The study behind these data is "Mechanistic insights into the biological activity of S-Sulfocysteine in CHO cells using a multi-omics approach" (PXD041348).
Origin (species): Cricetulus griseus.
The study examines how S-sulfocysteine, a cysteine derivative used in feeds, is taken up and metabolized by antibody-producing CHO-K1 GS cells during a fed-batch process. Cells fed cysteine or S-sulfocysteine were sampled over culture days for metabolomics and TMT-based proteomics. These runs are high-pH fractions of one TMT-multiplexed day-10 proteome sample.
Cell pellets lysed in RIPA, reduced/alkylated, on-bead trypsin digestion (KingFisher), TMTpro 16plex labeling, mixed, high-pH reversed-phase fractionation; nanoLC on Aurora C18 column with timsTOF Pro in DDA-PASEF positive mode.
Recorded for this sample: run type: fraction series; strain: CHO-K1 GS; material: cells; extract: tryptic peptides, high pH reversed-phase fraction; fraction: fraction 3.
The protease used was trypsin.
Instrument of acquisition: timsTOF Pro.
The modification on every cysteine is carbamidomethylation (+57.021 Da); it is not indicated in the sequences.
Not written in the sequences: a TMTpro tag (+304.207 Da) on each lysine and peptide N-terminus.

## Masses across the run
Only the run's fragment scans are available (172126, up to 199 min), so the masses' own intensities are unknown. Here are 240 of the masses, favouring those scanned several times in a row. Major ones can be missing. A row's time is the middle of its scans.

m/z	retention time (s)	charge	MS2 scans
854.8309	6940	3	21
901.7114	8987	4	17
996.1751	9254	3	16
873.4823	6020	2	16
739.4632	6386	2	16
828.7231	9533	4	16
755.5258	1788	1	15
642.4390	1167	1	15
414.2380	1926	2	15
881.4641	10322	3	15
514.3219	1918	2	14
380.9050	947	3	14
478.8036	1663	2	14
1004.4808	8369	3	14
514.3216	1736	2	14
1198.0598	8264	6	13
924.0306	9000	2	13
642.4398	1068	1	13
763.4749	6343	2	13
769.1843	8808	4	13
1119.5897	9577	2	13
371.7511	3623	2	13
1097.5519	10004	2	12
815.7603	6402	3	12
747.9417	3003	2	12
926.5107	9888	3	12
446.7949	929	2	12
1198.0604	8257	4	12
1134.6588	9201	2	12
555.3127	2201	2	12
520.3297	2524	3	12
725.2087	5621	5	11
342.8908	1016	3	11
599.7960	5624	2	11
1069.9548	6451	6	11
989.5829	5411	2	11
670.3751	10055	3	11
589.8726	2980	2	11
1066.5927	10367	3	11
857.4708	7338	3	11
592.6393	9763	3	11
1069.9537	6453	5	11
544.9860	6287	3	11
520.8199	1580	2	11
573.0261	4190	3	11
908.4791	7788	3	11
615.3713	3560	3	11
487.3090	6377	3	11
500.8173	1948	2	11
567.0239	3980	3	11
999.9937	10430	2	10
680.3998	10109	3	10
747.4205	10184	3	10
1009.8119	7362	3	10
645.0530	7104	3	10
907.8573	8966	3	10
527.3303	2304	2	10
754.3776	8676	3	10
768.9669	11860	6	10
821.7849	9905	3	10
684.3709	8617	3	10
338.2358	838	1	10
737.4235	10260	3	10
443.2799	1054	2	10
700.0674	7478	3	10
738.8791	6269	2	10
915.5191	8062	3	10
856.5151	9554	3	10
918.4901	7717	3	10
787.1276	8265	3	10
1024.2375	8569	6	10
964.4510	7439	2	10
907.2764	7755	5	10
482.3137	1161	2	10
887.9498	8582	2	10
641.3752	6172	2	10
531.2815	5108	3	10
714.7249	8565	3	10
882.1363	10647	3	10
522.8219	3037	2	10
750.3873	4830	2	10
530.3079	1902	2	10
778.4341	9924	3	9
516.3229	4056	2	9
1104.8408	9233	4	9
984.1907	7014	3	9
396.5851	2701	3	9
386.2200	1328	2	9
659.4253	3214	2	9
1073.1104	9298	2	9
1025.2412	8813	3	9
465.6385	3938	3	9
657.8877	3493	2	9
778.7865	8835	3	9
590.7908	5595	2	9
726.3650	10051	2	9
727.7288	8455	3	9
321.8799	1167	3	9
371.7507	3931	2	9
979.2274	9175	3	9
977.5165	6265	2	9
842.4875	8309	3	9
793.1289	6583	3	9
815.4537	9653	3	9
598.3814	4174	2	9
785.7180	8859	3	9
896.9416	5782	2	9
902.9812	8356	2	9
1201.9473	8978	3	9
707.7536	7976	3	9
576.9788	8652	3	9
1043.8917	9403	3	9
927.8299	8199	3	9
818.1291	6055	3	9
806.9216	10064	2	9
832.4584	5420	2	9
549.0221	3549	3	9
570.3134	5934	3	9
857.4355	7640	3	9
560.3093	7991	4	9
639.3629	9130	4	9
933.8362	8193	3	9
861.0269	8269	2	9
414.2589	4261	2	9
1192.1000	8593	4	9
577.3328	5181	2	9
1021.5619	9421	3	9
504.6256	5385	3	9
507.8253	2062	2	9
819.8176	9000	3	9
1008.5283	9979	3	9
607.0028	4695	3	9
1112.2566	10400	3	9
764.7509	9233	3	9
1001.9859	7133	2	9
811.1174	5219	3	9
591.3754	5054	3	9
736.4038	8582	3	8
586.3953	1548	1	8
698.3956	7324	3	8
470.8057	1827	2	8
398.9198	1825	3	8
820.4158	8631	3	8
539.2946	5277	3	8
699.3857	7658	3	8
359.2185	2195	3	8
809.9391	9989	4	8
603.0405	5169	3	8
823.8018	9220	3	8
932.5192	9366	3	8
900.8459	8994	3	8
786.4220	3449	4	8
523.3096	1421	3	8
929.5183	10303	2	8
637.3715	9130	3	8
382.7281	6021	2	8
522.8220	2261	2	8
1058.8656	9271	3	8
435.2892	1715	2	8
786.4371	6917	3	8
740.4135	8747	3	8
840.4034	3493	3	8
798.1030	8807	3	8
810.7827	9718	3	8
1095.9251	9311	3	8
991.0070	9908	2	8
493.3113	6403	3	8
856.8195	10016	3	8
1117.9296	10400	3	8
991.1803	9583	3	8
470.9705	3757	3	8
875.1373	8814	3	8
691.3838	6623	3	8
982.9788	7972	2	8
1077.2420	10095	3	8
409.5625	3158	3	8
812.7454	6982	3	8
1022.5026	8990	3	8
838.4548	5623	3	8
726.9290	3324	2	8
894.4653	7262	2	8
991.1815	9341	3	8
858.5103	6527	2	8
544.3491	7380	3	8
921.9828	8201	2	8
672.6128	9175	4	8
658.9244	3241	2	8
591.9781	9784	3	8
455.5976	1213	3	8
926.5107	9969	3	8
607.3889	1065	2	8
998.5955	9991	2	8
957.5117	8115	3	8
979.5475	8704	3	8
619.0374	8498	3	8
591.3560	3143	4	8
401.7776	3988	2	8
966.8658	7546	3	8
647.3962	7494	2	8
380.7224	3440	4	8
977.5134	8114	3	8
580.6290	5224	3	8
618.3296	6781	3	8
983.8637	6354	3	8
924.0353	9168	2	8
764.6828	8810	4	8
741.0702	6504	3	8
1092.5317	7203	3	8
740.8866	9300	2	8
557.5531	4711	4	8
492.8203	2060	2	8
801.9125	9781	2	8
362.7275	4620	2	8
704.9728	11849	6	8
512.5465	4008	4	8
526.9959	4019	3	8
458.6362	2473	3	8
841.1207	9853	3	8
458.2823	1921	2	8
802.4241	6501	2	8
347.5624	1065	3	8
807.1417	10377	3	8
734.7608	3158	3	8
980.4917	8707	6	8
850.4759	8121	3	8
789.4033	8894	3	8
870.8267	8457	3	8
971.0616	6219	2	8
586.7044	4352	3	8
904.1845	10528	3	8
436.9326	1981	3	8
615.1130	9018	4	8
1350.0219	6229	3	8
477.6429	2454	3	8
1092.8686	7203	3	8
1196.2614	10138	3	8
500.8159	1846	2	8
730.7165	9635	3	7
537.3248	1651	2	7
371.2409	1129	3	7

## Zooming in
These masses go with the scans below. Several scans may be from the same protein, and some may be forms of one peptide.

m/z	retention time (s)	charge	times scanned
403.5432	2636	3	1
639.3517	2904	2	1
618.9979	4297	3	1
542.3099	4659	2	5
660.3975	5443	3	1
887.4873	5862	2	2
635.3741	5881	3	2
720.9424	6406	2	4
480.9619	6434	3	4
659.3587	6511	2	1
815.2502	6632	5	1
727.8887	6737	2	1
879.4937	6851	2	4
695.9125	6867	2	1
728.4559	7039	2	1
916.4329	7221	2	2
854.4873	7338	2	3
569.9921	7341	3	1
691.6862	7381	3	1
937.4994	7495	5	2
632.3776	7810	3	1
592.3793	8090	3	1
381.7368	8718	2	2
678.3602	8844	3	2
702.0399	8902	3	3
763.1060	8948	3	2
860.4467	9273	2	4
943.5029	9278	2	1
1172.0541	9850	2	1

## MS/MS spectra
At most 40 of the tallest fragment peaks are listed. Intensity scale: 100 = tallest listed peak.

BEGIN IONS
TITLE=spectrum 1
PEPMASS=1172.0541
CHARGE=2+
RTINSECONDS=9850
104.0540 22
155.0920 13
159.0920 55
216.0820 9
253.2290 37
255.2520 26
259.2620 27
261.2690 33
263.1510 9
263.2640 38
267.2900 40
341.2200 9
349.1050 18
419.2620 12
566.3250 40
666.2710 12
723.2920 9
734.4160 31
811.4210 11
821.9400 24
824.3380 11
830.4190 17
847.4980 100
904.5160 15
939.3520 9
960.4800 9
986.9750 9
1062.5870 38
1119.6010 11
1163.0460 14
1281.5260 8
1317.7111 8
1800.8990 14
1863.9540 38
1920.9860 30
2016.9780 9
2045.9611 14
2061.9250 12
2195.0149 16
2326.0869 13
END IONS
Assignment: NFPAIGGTGPTSDTGWGCML 99%
Source protein: Cysteine protease (I79_005321, G3H4V8)
Labelled peaks: b5 at 847.4980, immonium W at 159.0920, b2 at 566.3250, b8 at 1062.5870, b4 at 734.4160, immonium M at 104.0540, b19-NH3 at 2195.0149, b6 at 904.5160, precursor-H2O^2 at 1163.0460, b1 at 419.2620, y5 at 666.2710, y7 at 824.3380, b9 at 1119.6010, y6 at 723.2920, y8 at 939.3520, b11 at 1317.7111, y12 at 1281.5260

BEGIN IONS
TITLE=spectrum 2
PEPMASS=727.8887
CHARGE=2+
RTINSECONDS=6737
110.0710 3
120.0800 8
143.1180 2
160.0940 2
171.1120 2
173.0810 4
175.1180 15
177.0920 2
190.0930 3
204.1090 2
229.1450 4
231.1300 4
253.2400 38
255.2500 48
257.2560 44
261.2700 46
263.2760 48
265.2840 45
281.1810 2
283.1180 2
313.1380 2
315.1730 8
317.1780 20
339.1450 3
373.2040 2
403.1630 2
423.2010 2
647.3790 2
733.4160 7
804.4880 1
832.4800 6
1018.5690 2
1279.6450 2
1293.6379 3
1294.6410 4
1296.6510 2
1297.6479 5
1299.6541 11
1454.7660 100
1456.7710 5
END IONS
Assignment: GGLSNVWFDR 90%
Source protein: Lysophospholipase-like protein 1 (Lyplal1, A0A8C2QJB4)
Labelled peaks: precursor at 1454.7660, y1 at 175.1180, immonium F at 120.0800, b5 at 733.4160, b6 at 832.4800, b7 at 1018.5690, a6 at 804.4880

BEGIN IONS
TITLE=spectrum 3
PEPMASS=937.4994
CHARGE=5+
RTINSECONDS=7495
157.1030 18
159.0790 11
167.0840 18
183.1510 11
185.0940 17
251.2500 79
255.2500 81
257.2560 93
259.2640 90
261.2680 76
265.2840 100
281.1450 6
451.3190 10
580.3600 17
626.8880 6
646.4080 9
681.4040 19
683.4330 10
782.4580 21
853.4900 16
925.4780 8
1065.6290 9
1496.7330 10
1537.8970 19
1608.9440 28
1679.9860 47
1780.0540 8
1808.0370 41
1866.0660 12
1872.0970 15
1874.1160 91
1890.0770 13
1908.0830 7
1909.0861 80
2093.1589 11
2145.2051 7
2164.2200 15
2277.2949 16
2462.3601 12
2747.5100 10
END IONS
Assignment: TLDKVSLGDAAQTPSALQGSQASPLAAPDASDSAATTEK 90%
Source protein: Partner of Y14 and mago isoform X1 (Pym1, A0A9J7J939)
Labelled peaks: b13 at 1909.0861, b11 at 1679.9860, b12 at 1808.0370, b10 at 1608.9440, y4 at 782.4580, b9 at 1537.8970, y3 at 681.4040, y2 at 580.3600, y5 at 853.4900, b17 at 2277.2949, b16 at 2164.2200, b19 at 2462.3601, b15 at 2093.1589, y1 at 451.3190, y12 at 1496.7330, b7^2 at 683.4330, b6^2 at 626.8880

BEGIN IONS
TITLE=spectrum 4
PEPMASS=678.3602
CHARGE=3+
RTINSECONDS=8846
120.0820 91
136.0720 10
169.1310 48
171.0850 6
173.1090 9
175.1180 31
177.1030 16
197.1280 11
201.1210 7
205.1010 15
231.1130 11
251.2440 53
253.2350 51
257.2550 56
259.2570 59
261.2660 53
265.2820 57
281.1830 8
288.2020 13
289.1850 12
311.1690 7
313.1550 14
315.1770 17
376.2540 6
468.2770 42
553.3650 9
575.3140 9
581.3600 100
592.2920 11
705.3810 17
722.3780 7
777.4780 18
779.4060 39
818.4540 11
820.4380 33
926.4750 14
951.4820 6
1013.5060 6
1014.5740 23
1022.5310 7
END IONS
Assignment: YLPVNESFGFTADLR 99%
Source protein: Elongation factor 2 (EEF2, P09445)
Labelled peaks: b2 at 581.3600, immonium F at 120.0820, b1 at 468.2770, y7 at 779.4060, y1 at 175.1180, b4 at 777.4780, y8 at 926.4750, y2 at 288.2020, y5 at 575.3140, a2 at 553.3650, y6 at 722.3780, PVN internal at 311.1690, y9 at 1013.5060

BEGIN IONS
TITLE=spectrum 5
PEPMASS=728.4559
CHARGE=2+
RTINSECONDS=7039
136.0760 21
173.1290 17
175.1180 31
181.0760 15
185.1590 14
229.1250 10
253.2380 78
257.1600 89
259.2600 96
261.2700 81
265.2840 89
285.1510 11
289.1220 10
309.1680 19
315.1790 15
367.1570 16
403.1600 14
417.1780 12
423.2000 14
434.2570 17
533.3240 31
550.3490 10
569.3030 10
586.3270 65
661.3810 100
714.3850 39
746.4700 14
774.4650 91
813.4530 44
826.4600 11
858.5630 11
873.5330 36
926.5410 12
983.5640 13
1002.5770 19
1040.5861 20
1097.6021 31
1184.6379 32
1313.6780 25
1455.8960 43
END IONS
Assignment: LVLPDYK 30%
Source protein: NADH dehydrogenase [ubiquinone] 1 beta subcomplex subunit 3 (Ndufb3, G3HUK4), if the peptide is right
Labelled peaks: immonium Y at 136.0760, y4 at 826.4600

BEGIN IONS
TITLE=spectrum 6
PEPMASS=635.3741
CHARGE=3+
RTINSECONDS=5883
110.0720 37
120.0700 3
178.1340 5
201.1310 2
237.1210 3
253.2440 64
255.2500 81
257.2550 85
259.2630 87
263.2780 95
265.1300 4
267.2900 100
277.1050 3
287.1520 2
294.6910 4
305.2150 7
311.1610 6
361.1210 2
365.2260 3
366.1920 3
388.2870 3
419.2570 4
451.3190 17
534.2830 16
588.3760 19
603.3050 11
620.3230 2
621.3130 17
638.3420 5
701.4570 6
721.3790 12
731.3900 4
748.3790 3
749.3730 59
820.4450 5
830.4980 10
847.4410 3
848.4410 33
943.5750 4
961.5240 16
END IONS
Assignment: NDSQVLIELHK 99%
Source protein: Cdc42-interacting protein 4 (I79_008229, G3HCL8)
Labelled peaks: b4 at 749.3730, immonium H at 110.0720, b5 at 848.4410, y2 at 588.3760, b3 at 621.3130, y1 at 451.3190, b6 at 961.5240, b2 at 534.2830, a4 at 721.3790, b3-H2O at 603.3050, y4 at 830.4980, whole tag at 305.2150, y3 at 701.4570, a5 at 820.4450, y2^2 at 294.6910, b1 at 419.2570, y5 at 943.5750

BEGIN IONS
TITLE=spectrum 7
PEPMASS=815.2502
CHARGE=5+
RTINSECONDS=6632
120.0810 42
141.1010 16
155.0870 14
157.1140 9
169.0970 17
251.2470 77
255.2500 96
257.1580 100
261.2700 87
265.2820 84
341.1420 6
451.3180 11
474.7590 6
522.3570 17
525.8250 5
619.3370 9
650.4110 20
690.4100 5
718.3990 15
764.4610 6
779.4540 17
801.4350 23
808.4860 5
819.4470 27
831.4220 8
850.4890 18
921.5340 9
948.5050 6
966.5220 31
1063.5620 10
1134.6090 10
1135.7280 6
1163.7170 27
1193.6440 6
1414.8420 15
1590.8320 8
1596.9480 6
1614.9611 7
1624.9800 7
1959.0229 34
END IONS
Assignment: SKPELPPGLSPEATTPVTPCRPEGGEAGLSK 90%
Source protein: Partner of Y14 and mago isoform X1 (Pym1, A0A9J7J939)
Labelled peaks: y16 at 1959.0229, b5 at 1163.7170, b8 at 1414.8420, y1 at 451.3180, y9-NH3 at 1134.6090, y13^2 at 831.4220, b10 at 1614.9611, a5 at 1135.7280, b9^2 at 764.4610, b10-H2O at 1596.9480, y7-NH3^2 at 474.7590, b4^2 at 525.8250
Looks chimeric with: EQGVTFPAIGSQAAEQAK, 3+, precursor 814.11. Ions: y2 at 522.3570, b3 at 619.3370, y3 at 650.4110, b4 at 718.3990, y4 at 779.4540, b5 at 819.4470, y5 at 850.4890, b7 at 1063.5620, b13 at 1590.8320

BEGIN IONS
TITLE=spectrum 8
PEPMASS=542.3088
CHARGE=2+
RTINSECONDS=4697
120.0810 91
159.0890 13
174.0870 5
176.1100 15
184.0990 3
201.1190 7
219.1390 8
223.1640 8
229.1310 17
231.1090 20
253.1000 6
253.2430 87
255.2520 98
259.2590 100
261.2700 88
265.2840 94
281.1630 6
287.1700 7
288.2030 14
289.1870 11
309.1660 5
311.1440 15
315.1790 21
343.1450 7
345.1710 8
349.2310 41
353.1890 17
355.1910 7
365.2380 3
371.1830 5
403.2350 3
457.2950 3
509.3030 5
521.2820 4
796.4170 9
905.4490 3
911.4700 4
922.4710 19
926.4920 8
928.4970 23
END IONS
Assignment: unidentified

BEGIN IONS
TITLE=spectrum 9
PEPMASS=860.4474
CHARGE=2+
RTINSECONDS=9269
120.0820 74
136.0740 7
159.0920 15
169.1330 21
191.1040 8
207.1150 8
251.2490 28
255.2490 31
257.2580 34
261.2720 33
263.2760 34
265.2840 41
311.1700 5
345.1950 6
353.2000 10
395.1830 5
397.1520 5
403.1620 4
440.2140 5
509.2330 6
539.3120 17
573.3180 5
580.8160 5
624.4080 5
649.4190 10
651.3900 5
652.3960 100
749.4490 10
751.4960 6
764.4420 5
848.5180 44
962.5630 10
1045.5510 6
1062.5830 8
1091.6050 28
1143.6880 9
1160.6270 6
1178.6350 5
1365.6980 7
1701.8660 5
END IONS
Assignment: AYLPVNESFGFTA 99%
Source protein: Elongation factor 2 (EEF2, P09445)
Labelled peaks: b3 at 652.3960, immonium F at 120.0820, b5 at 848.5180, b7 at 1091.6050, b2 at 539.3120, b6 at 962.5630, b4 at 749.4490, y2 at 191.1040, immonium Y at 136.0740, b10-NH3 at 1365.6980, b8-H2O at 1160.6270, a3 at 624.4080, b8 at 1178.6350, PVNE internal at 440.2140, PVN internal at 311.1700

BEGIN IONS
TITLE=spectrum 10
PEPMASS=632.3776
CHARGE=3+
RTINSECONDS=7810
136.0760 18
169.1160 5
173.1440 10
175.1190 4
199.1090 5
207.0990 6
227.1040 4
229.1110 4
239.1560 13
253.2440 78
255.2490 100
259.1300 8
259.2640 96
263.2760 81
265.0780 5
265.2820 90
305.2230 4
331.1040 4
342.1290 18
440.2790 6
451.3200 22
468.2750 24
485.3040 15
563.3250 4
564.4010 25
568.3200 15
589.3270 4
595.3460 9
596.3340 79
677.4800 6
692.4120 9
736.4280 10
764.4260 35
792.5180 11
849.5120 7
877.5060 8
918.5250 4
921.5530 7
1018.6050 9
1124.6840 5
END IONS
Assignment: YQPALPEDILK 99%
Source protein: Glycoprotein-N-acetylgalactosamine 3-beta-galactosyltransferase 1 (C1galt1, A0A8C2ME57)
Labelled peaks: b2 at 596.3340, b4 at 764.4260, y2 at 564.4010, b1 at 468.2750, y1 at 451.3200, PED internal at 342.1290, immonium Y at 136.0760, y4 at 792.5180, a4 at 736.4280, y6 at 1018.6050, b5 at 877.5060, y5 at 921.5530, a5 at 849.5120, a1 at 440.2790, y3 at 677.4800

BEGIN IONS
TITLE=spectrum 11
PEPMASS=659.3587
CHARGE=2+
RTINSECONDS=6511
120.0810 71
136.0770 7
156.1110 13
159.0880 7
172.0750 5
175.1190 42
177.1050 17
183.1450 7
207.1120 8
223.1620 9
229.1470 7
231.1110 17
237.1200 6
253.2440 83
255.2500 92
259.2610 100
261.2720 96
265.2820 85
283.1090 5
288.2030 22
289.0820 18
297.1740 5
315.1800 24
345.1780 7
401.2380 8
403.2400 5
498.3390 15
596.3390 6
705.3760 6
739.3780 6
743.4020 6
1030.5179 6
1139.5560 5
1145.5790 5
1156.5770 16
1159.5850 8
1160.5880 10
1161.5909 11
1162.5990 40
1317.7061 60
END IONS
Assignment: SFGFTADLR 65%
Source protein: Elongation factor 2 (EEF2, P09445), if the peptide is right
Labelled peaks: immonium F at 120.0810, precursor at 1317.7061, y1 at 175.1190, y2 at 288.2030, b3 at 596.3390, b4 at 743.4020, b7 at 1030.5179

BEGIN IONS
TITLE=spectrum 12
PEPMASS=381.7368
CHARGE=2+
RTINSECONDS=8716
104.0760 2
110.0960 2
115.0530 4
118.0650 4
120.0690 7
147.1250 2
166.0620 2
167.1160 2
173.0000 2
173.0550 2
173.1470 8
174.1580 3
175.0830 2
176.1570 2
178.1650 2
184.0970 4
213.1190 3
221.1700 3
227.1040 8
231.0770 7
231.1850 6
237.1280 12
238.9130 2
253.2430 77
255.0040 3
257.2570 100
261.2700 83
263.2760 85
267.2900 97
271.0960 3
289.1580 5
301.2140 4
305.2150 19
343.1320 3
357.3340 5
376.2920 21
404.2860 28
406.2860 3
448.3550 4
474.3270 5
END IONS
Assignment: not identified

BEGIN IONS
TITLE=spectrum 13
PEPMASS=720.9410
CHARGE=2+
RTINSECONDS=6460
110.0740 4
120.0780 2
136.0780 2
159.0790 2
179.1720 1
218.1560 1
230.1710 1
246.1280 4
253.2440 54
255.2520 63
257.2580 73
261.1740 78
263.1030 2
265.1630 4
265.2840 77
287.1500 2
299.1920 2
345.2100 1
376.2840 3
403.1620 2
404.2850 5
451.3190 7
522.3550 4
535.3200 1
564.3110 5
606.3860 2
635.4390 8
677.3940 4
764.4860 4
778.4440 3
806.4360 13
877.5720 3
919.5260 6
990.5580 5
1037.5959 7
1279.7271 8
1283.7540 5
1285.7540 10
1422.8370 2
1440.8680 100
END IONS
Assignment: VCLELAK 90%
Source protein: Cdc42-interacting protein 4 (I79_008229, G3HCL8)
Labelled peaks: precursor at 1440.8680, b4 at 806.4360, y3 at 635.4390, y6 at 1037.5959, y1 at 451.3190, b5 at 919.5260, b1 at 404.2850, b2 at 564.3110, b6 at 990.5580, y2 at 522.3550, y4 at 764.4860, b3 at 677.3940, a1 at 376.2840, a4 at 778.4440, y5 at 877.5720

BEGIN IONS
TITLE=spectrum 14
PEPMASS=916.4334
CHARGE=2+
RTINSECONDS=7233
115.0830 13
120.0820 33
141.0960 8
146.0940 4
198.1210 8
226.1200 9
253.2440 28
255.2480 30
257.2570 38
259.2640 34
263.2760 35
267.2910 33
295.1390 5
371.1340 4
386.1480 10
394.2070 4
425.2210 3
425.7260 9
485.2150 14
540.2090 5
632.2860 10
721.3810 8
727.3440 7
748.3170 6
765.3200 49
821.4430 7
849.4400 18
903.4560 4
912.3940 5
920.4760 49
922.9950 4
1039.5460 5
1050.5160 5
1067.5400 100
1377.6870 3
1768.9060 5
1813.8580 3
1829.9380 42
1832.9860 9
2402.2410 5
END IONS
Assignment: SNTGGQAFPQCVFD 90%
Source protein: Elongation factor 2 (EEF2, P09445)
Labelled peaks: b8 at 1067.5400, b7 at 920.4760, y6 at 765.3200, immonium F at 120.0820, b6 at 849.4400, PQCV internal at 485.2150, PQC internal at 386.1480, PQCVF internal at 632.2860, PQ internal at 226.1200, b5 at 721.3810, a6 at 821.4430, a8 at 1039.5460, y7 at 912.3940, y4 at 540.2090, b8-NH3 at 1050.5160, b7-NH3 at 903.4560

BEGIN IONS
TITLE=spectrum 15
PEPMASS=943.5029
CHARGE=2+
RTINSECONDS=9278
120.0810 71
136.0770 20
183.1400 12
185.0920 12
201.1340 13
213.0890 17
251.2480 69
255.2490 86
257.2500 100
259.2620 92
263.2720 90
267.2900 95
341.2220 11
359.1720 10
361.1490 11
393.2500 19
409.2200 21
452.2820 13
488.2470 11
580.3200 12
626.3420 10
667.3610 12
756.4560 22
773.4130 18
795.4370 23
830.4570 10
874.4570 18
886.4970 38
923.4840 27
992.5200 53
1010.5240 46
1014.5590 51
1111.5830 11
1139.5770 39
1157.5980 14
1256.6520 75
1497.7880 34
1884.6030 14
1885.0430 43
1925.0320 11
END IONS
Assignment: FSQQQSFVQLLQE 99%
Source protein: Cdc42-interacting protein 4 (I79_008229, G3HCL8)
Labelled peaks: b8 at 1256.6520, immonium F at 120.0810, b6-H2O at 992.5200, b6 at 1010.5240, b7-H2O at 1139.5770, b10 at 1497.7880, b5 at 923.4840, b4 at 795.4370, b7 at 1157.5980, b1 at 452.2820, b3 at 667.3610

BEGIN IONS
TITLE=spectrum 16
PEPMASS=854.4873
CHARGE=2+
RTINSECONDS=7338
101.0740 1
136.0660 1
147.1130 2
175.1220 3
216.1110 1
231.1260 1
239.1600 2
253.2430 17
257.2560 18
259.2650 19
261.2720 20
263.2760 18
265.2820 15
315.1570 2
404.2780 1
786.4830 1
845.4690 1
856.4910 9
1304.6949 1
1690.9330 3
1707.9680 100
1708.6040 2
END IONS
Assignment: VFQNEVLGTLQR 90%
Source protein: Translation initiation factor eIF2B subunit epsilon (A0A8C2LPW1)
Labelled peaks: precursor at 1707.9680, y1 at 175.1220, b1 at 404.2780, y7 at 786.4830, y11 at 1304.6949, precursor-H2O^2 at 845.4690

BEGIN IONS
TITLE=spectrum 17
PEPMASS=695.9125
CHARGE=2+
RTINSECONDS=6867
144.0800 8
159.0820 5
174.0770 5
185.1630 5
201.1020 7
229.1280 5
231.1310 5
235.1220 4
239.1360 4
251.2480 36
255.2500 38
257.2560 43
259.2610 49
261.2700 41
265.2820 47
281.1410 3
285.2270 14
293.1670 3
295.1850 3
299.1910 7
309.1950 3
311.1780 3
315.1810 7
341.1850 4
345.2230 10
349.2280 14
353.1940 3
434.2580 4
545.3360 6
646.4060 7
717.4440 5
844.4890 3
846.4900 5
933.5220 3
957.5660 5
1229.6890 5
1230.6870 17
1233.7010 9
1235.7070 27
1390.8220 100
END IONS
Assignment: ELVAESLGIR 90%
Source protein: Cdc42-interacting protein 4 (I79_008229, G3HCL8)
Labelled peaks: precursor at 1390.8220, y3 at 345.2230, b3 at 646.4060, y5 at 545.3360, b5 at 846.4900, y9 at 957.5660, b4 at 717.4440, b1 at 434.2580, y8 at 844.4890, b6 at 933.5220

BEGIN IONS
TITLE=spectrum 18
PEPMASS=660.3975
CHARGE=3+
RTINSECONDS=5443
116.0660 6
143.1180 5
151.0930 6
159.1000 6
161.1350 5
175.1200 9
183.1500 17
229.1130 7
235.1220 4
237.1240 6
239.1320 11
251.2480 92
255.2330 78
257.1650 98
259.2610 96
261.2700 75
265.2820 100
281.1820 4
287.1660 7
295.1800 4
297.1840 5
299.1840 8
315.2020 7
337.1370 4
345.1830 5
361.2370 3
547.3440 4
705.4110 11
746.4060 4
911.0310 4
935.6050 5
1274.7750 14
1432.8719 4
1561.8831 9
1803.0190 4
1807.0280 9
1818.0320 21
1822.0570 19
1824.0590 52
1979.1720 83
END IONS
Assignment: IEGTPLETVQKR 90%
Source protein: NADH dehydrogenase [ubiquinone] 1 beta subcomplex subunit 3 (Ndufb3, G3HUK4)
Labelled peaks: y8 at 1274.7750, b4 at 705.4110, y11 at 1561.8831, y1 at 175.1200, y5 at 935.6050, y10 at 1432.8719, b2 at 547.3440

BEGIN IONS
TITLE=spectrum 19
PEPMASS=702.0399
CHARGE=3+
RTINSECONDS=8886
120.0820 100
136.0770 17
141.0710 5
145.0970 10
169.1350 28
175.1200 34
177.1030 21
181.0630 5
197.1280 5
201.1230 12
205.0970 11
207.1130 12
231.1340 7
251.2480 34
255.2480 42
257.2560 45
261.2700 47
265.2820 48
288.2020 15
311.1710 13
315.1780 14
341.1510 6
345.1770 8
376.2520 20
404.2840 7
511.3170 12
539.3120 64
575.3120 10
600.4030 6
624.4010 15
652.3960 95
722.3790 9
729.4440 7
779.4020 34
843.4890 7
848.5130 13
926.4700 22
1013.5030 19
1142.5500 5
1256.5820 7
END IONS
Relative to scan 4, this peptide measures about 71.04 Da heavier. Recurring here: that scan's y1, y2, y5, y6, y7, y8 and y9. Shifted by that mass: scan 4's b1 to 539.3120 (b2 here), b2 to 652.3960 (b3 here), b4 to 848.5130 (b5 here).
Assignment: AYLPVNESFGFTADLR 99%
Source protein: Elongation factor 2 (EEF2, P09445)
Labelled peaks: immonium F at 120.0820, b3 at 652.3960, b2 at 539.3120, y7 at 779.4020, y1 at 175.1200, y8 at 926.4700, FG-CO internal at 177.1030, b1 at 376.2520, y9 at 1013.5030, immonium Y at 136.0770, y2 at 288.2020, a3 at 624.4010, PVN internal at 311.1710, b5 at 848.5130, a2 at 511.3170, FG internal at 205.0970, y5 at 575.3120, y6 at 722.3790, y11 at 1256.5820, y10 at 1142.5500, PV internal at 197.1280

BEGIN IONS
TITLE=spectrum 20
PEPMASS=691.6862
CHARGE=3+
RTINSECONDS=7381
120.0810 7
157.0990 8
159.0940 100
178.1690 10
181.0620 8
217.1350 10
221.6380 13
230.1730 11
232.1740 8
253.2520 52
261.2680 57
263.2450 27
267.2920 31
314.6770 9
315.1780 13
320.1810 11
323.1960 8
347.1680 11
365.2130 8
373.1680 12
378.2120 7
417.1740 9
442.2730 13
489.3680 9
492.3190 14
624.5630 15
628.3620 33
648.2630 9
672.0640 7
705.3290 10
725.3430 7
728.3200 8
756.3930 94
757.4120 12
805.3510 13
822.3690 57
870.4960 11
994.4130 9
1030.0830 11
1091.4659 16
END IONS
Assignment: HWQILPGDPFDNSSR 65%
Source protein: Elongation factor 2 (EEF2, P09445), if the peptide is right
Labelled peaks: y7 at 822.3690, y10 at 1091.4659, y7-NH3 at 805.3510, b1^2 at 221.6380, b1 at 442.2730, GDPF internal at 417.1740, y9 at 994.4130, b2^2 at 314.6770, immonium F at 120.0810

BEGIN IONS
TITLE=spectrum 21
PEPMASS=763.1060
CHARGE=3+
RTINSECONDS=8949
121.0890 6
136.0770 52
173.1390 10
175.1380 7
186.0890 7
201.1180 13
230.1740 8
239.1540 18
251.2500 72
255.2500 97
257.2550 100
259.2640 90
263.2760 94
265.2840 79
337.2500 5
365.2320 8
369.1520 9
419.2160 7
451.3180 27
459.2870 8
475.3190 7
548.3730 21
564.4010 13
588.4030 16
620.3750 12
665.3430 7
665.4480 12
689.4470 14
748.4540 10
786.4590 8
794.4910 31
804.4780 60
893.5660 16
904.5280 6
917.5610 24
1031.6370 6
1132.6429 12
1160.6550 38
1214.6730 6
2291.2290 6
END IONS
Assignment: LGLTDINEAYVETLK 99%
Source protein: Cysteine protease (I79_005321, G3H4V8)
Labelled peaks: b5 at 804.4780, immonium Y at 136.0770, b8 at 1160.6550, y4 at 794.4910, y1 at 451.3180, b6 at 917.5610, b3 at 588.4030, y5 at 893.5660, b4 at 689.4470, y2 at 564.4010, y3 at 665.4480, b5-H2O at 786.4590, b2 at 475.3190, b9-NH3 at 1214.6730

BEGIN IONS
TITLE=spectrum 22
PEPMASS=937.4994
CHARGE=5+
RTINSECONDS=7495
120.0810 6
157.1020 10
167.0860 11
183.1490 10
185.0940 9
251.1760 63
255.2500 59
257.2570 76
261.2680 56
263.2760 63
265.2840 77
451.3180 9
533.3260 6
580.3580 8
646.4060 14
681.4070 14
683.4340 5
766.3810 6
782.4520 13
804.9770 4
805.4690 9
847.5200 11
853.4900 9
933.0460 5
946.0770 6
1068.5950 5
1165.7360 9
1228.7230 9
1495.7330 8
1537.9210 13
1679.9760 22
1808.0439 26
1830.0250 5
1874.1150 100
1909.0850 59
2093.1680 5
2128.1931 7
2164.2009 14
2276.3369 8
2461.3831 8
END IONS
Same precursor as scan 3 and at about the same time. Recurring here: scan 3's b13, b15, b16, y1, y2, y3, y4 and y5.
Assignment: TLDKVSLGDAAQTPSALQGSQASPLAAPDASDSAATTEK 90%
Source protein: Partner of Y14 and mago isoform X1 (Pym1, A0A9J7J939)
Labelled peaks: b13 at 1909.0850, b12 at 1808.0439, b11 at 1679.9760, b16 at 2164.2009, y3 at 681.4070, y4 at 782.4520, b9 at 1537.9210, b5 at 1165.7360, y1 at 451.3180, y5 at 853.4900, y2 at 580.3580, b15 at 2093.1680, b7^2 at 683.4340, b10^2 at 804.9770

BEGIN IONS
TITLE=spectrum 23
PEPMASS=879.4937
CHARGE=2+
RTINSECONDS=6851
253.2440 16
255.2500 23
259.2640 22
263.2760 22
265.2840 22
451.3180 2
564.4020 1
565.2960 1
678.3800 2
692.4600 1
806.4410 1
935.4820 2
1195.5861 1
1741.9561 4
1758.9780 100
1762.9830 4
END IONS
Assignment: MELQEMQLK 60%; MEIQEMQLK 30%
Source protein: Talin-1 (I79_012132, G3HN02)
Labelled peaks for the first candidate: b5 at 935.4820, y1 at 451.3180, b3 at 678.3800, b2 at 565.2960, y2 at 564.4020, b4 at 806.4410, y3 at 692.4600

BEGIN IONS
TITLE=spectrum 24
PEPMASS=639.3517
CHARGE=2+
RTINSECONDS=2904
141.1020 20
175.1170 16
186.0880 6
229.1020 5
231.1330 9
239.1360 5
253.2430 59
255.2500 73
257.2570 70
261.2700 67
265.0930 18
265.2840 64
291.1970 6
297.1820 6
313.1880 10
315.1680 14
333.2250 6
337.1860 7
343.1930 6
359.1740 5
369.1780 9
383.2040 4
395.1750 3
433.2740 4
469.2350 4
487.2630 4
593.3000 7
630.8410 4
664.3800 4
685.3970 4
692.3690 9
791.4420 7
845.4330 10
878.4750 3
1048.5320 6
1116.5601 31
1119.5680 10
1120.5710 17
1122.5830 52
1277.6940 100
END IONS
Assignment: QCVVSPAGR 90%
Source protein: Lysophospholipase-like protein 1 (Lyplal1, A0A8C2QJB4)
Labelled peaks: precursor at 1277.6940, y1 at 175.1170, y8 at 845.4330, b3 at 692.3690, b4 at 791.4420, b2 at 593.3000, y4-NH3 at 383.2040, precursor-NH3^2 at 630.8410, b1 at 433.2740, y5 at 487.2630, y7 at 685.3970, a3 at 664.3800, b5 at 878.4750

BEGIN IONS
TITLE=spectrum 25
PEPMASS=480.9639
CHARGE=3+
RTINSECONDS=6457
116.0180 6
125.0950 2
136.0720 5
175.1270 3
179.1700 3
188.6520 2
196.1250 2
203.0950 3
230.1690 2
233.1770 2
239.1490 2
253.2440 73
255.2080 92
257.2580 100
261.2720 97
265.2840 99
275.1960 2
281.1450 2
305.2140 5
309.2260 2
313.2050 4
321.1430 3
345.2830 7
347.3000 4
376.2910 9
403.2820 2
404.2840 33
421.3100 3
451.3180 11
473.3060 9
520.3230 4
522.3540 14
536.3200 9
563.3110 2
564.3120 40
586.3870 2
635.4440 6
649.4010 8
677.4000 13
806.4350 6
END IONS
The same neutral mass as scan 13, at another charge and at about the same time. Shared peaks include scan 13's b1, b2, b3, b4, y1, y2 and y3.
Assignment: VCLELAK 99%
Source protein: Cdc42-interacting protein 4 (I79_008229, G3HCL8)
Labelled peaks: b2 at 564.3120, b1 at 404.2840, y2 at 522.3540, b3 at 677.4000, y1 at 451.3180, a2 at 536.3200, a1 at 376.2910, a3 at 649.4010, y3 at 635.4440, b4 at 806.4350, whole tag at 305.2140

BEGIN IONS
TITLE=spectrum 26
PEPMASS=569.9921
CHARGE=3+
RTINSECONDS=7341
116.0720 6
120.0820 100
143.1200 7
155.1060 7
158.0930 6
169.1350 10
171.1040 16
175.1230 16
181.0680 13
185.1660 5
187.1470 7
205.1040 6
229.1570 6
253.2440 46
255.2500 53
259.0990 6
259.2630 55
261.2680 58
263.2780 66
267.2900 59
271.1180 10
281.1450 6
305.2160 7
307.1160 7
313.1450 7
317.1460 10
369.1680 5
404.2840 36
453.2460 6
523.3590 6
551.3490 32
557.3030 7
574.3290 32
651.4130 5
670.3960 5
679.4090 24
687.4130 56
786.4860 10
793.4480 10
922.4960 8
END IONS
Assignment: VFQNEVLGTLQR 99%
Source protein: Translation initiation factor eIF2B subunit epsilon (A0A8C2LPW1)
Labelled peaks: immonium F at 120.0820, y6 at 687.4130, b1 at 404.2840, b2 at 551.3490, y5 at 574.3290, b3 at 679.4090, y7 at 786.4860, b4 at 793.4480, b5 at 922.4960, whole tag at 305.2160, y5-NH3 at 557.3030, a2 at 523.3590, y1-NH3 at 158.0930, y6-NH3 at 670.3960, a3 at 651.4130

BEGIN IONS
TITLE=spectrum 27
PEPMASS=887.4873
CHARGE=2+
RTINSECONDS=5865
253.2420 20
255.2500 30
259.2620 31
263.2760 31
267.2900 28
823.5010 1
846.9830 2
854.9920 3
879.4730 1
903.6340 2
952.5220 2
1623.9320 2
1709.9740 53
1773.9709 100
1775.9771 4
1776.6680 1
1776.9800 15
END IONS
Assignment: M[+15.9949]ELQEMQLK 40%; M[+15.9949]EIQEMQLK 20%
Source protein: Talin-1 (I79_012132, G3HN02), if the peptide is right
Labelled peaks for the first candidate: precursor at 1773.9709, y4 at 823.5010

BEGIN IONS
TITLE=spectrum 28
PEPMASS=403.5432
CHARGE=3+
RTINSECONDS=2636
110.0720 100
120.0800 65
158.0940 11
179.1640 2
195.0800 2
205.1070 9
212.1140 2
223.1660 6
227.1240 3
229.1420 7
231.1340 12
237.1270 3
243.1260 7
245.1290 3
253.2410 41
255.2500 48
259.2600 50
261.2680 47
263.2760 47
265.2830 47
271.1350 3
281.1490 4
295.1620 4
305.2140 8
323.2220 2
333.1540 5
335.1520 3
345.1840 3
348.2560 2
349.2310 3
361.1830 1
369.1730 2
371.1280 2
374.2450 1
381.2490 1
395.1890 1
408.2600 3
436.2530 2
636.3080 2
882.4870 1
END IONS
Assignment: MHFQEGR 95%
Source protein: Cdc42-interacting protein 4 (I79_008229, G3HCL8)
Labelled peaks: immonium H at 110.0720, immonium F at 120.0800, y1-NH3 at 158.0940, whole tag at 305.2140, a1 at 408.2600, y4^2 at 245.1290, b1 at 436.2530, y5 at 636.3080, y3 at 361.1830

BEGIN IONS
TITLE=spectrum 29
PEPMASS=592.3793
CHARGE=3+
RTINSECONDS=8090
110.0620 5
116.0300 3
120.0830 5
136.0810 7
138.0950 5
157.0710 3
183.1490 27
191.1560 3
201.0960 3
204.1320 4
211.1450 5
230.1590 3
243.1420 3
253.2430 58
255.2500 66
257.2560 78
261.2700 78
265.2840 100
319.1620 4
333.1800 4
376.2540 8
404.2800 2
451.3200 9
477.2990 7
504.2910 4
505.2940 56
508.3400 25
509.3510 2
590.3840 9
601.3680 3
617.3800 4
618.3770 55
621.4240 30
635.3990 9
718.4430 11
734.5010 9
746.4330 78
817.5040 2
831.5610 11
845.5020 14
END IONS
Assignment: AELQVVPIIGK 99%
Source protein: Cdc42-interacting protein 4 (I79_008229, G3HCL8)
Labelled peaks: b4 at 746.4330, b2 at 505.2940, b3 at 618.3770, y3 at 621.4240, y2 at 508.3400, b5 at 845.5020, a4 at 718.4430, y5 at 831.5610, y4 at 734.5010, a3 at 590.3840, y1 at 451.3200, b1 at 376.2540, a2 at 477.2990, a5 at 817.5040

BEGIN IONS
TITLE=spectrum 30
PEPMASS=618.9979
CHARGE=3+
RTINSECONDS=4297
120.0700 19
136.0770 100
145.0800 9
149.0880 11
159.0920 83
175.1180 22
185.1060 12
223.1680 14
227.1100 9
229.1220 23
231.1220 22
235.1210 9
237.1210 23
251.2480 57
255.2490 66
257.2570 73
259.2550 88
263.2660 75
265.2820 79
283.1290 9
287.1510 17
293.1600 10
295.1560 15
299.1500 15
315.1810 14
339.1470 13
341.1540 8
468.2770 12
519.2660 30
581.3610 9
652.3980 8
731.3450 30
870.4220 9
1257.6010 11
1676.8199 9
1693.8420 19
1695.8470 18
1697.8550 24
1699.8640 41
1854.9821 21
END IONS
Assignment: YIASTQRPDGTWR 99%
Source protein: Partner of Y14 and mago isoform X1 (Pym1, A0A9J7J939)
Labelled peaks: immonium Y at 136.0770, immonium W at 159.0920, y4 at 519.2660, y6 at 731.3450, y1 at 175.1180, precursor at 1854.9821, b1 at 468.2770, y11-NH3 at 1257.6010, y7-NH3 at 870.4220, b2 at 581.3610, b3 at 652.3980

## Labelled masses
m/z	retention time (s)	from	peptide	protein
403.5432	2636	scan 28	MHFQEGR	Cdc42-interacting protein 4 (G3HCL8)
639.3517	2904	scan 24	QCVVSPAGR	Lyplal1
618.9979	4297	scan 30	YIASTQRPDGTWR	Pym1
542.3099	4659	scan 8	unknown	-
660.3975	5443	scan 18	IEGTPLETVQKR	Ndufb3
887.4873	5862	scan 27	M[+15.9949]ELQEMQLK (only a guess)	Talin-1 (G3HN02), if the peptide is right
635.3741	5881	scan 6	NDSQVLIELHK	Cdc42-interacting protein 4 (G3HCL8)
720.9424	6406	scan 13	VCLELAK	Cdc42-interacting protein 4 (G3HCL8)
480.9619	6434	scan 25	VCLELAK	Cdc42-interacting protein 4 (G3HCL8)
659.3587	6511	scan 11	SFGFTADLR (uncertain)	EEF2, if the peptide is right
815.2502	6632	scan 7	SKPELPPGLSPEATTPVTPCRPEGGEAGLSK	Pym1
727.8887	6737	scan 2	GGLSNVWFDR	Lyplal1
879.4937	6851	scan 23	MELQEMQLK (I or L uncertain)	Talin-1 (G3HN02)
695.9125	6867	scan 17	ELVAESLGIR	Cdc42-interacting protein 4 (G3HCL8)
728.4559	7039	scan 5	LVLPDYK (only a guess)	Ndufb3, if the peptide is right
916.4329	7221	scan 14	SNTGGQAFPQCVFD	EEF2
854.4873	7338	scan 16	VFQNEVLGTLQR	Translation initiation factor eIF2B subunit epsilon (A0A8C2LPW1)
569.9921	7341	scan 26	VFQNEVLGTLQR	Translation initiation factor eIF2B subunit epsilon (A0A8C2LPW1)
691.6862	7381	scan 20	HWQILPGDPFDNSSR (uncertain)	EEF2, if the peptide is right
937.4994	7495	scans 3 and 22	TLDKVSLGDAAQTPSALQGSQASPLAAPDASDSAATTEK	Pym1
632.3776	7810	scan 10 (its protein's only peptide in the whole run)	YQPALPEDILK	C1galt1 (rests on one peptide)
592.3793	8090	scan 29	AELQVVPIIGK	Cdc42-interacting protein 4 (G3HCL8)
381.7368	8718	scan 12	unknown	-
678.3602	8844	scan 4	YLPVNESFGFTADLR	EEF2
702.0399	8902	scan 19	AYLPVNESFGFTADLR	EEF2
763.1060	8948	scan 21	LGLTDINEAYVETLK	Cysteine protease (G3H4V8)
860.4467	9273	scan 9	AYLPVNESFGFTA	EEF2
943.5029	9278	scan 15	FSQQQSFVQLLQE	Cdc42-interacting protein 4 (G3HCL8)
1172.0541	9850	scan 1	NFPAIGGTGPTSDTGWGCML	Cysteine protease (G3H4V8)

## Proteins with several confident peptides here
- Scans 1 and 21: 2 peptides of Cysteine protease (I79_005321, G3H4V8). These scans cover residues 58-77 and 231-245 of its 394 residues.
- Scans 2 and 24: 2 peptides of Lysophospholipase-like protein 1 (Lyplal1, A0A8C2QJB4). These scans cover residues 12-20 and 72-81 of its 239 residues.
- Scans 3, 7, 22 and 30: 3 peptides of Partner of Y14 and mago isoform X1 (Pym1, A0A9J7J939). These scans cover residues 107-119, 147-177 and 203-241 of its 295 residues.
- Scans 4, 9, 14 and 19: 4 peptides of Elongation factor 2 (EEF2, P09445). These scans cover residues 786-815 of its 858 residues. Scans 11 and 20 may belong here too.
- Scans 6, 13, 15, 17, 25, 28 and 29: 6 peptides of Cdc42-interacting protein 4 (I79_008229, G3HCL8). These scans cover residues 67-79, 88-104, 115-121, 237-247 and 263-273 of its 610 residues.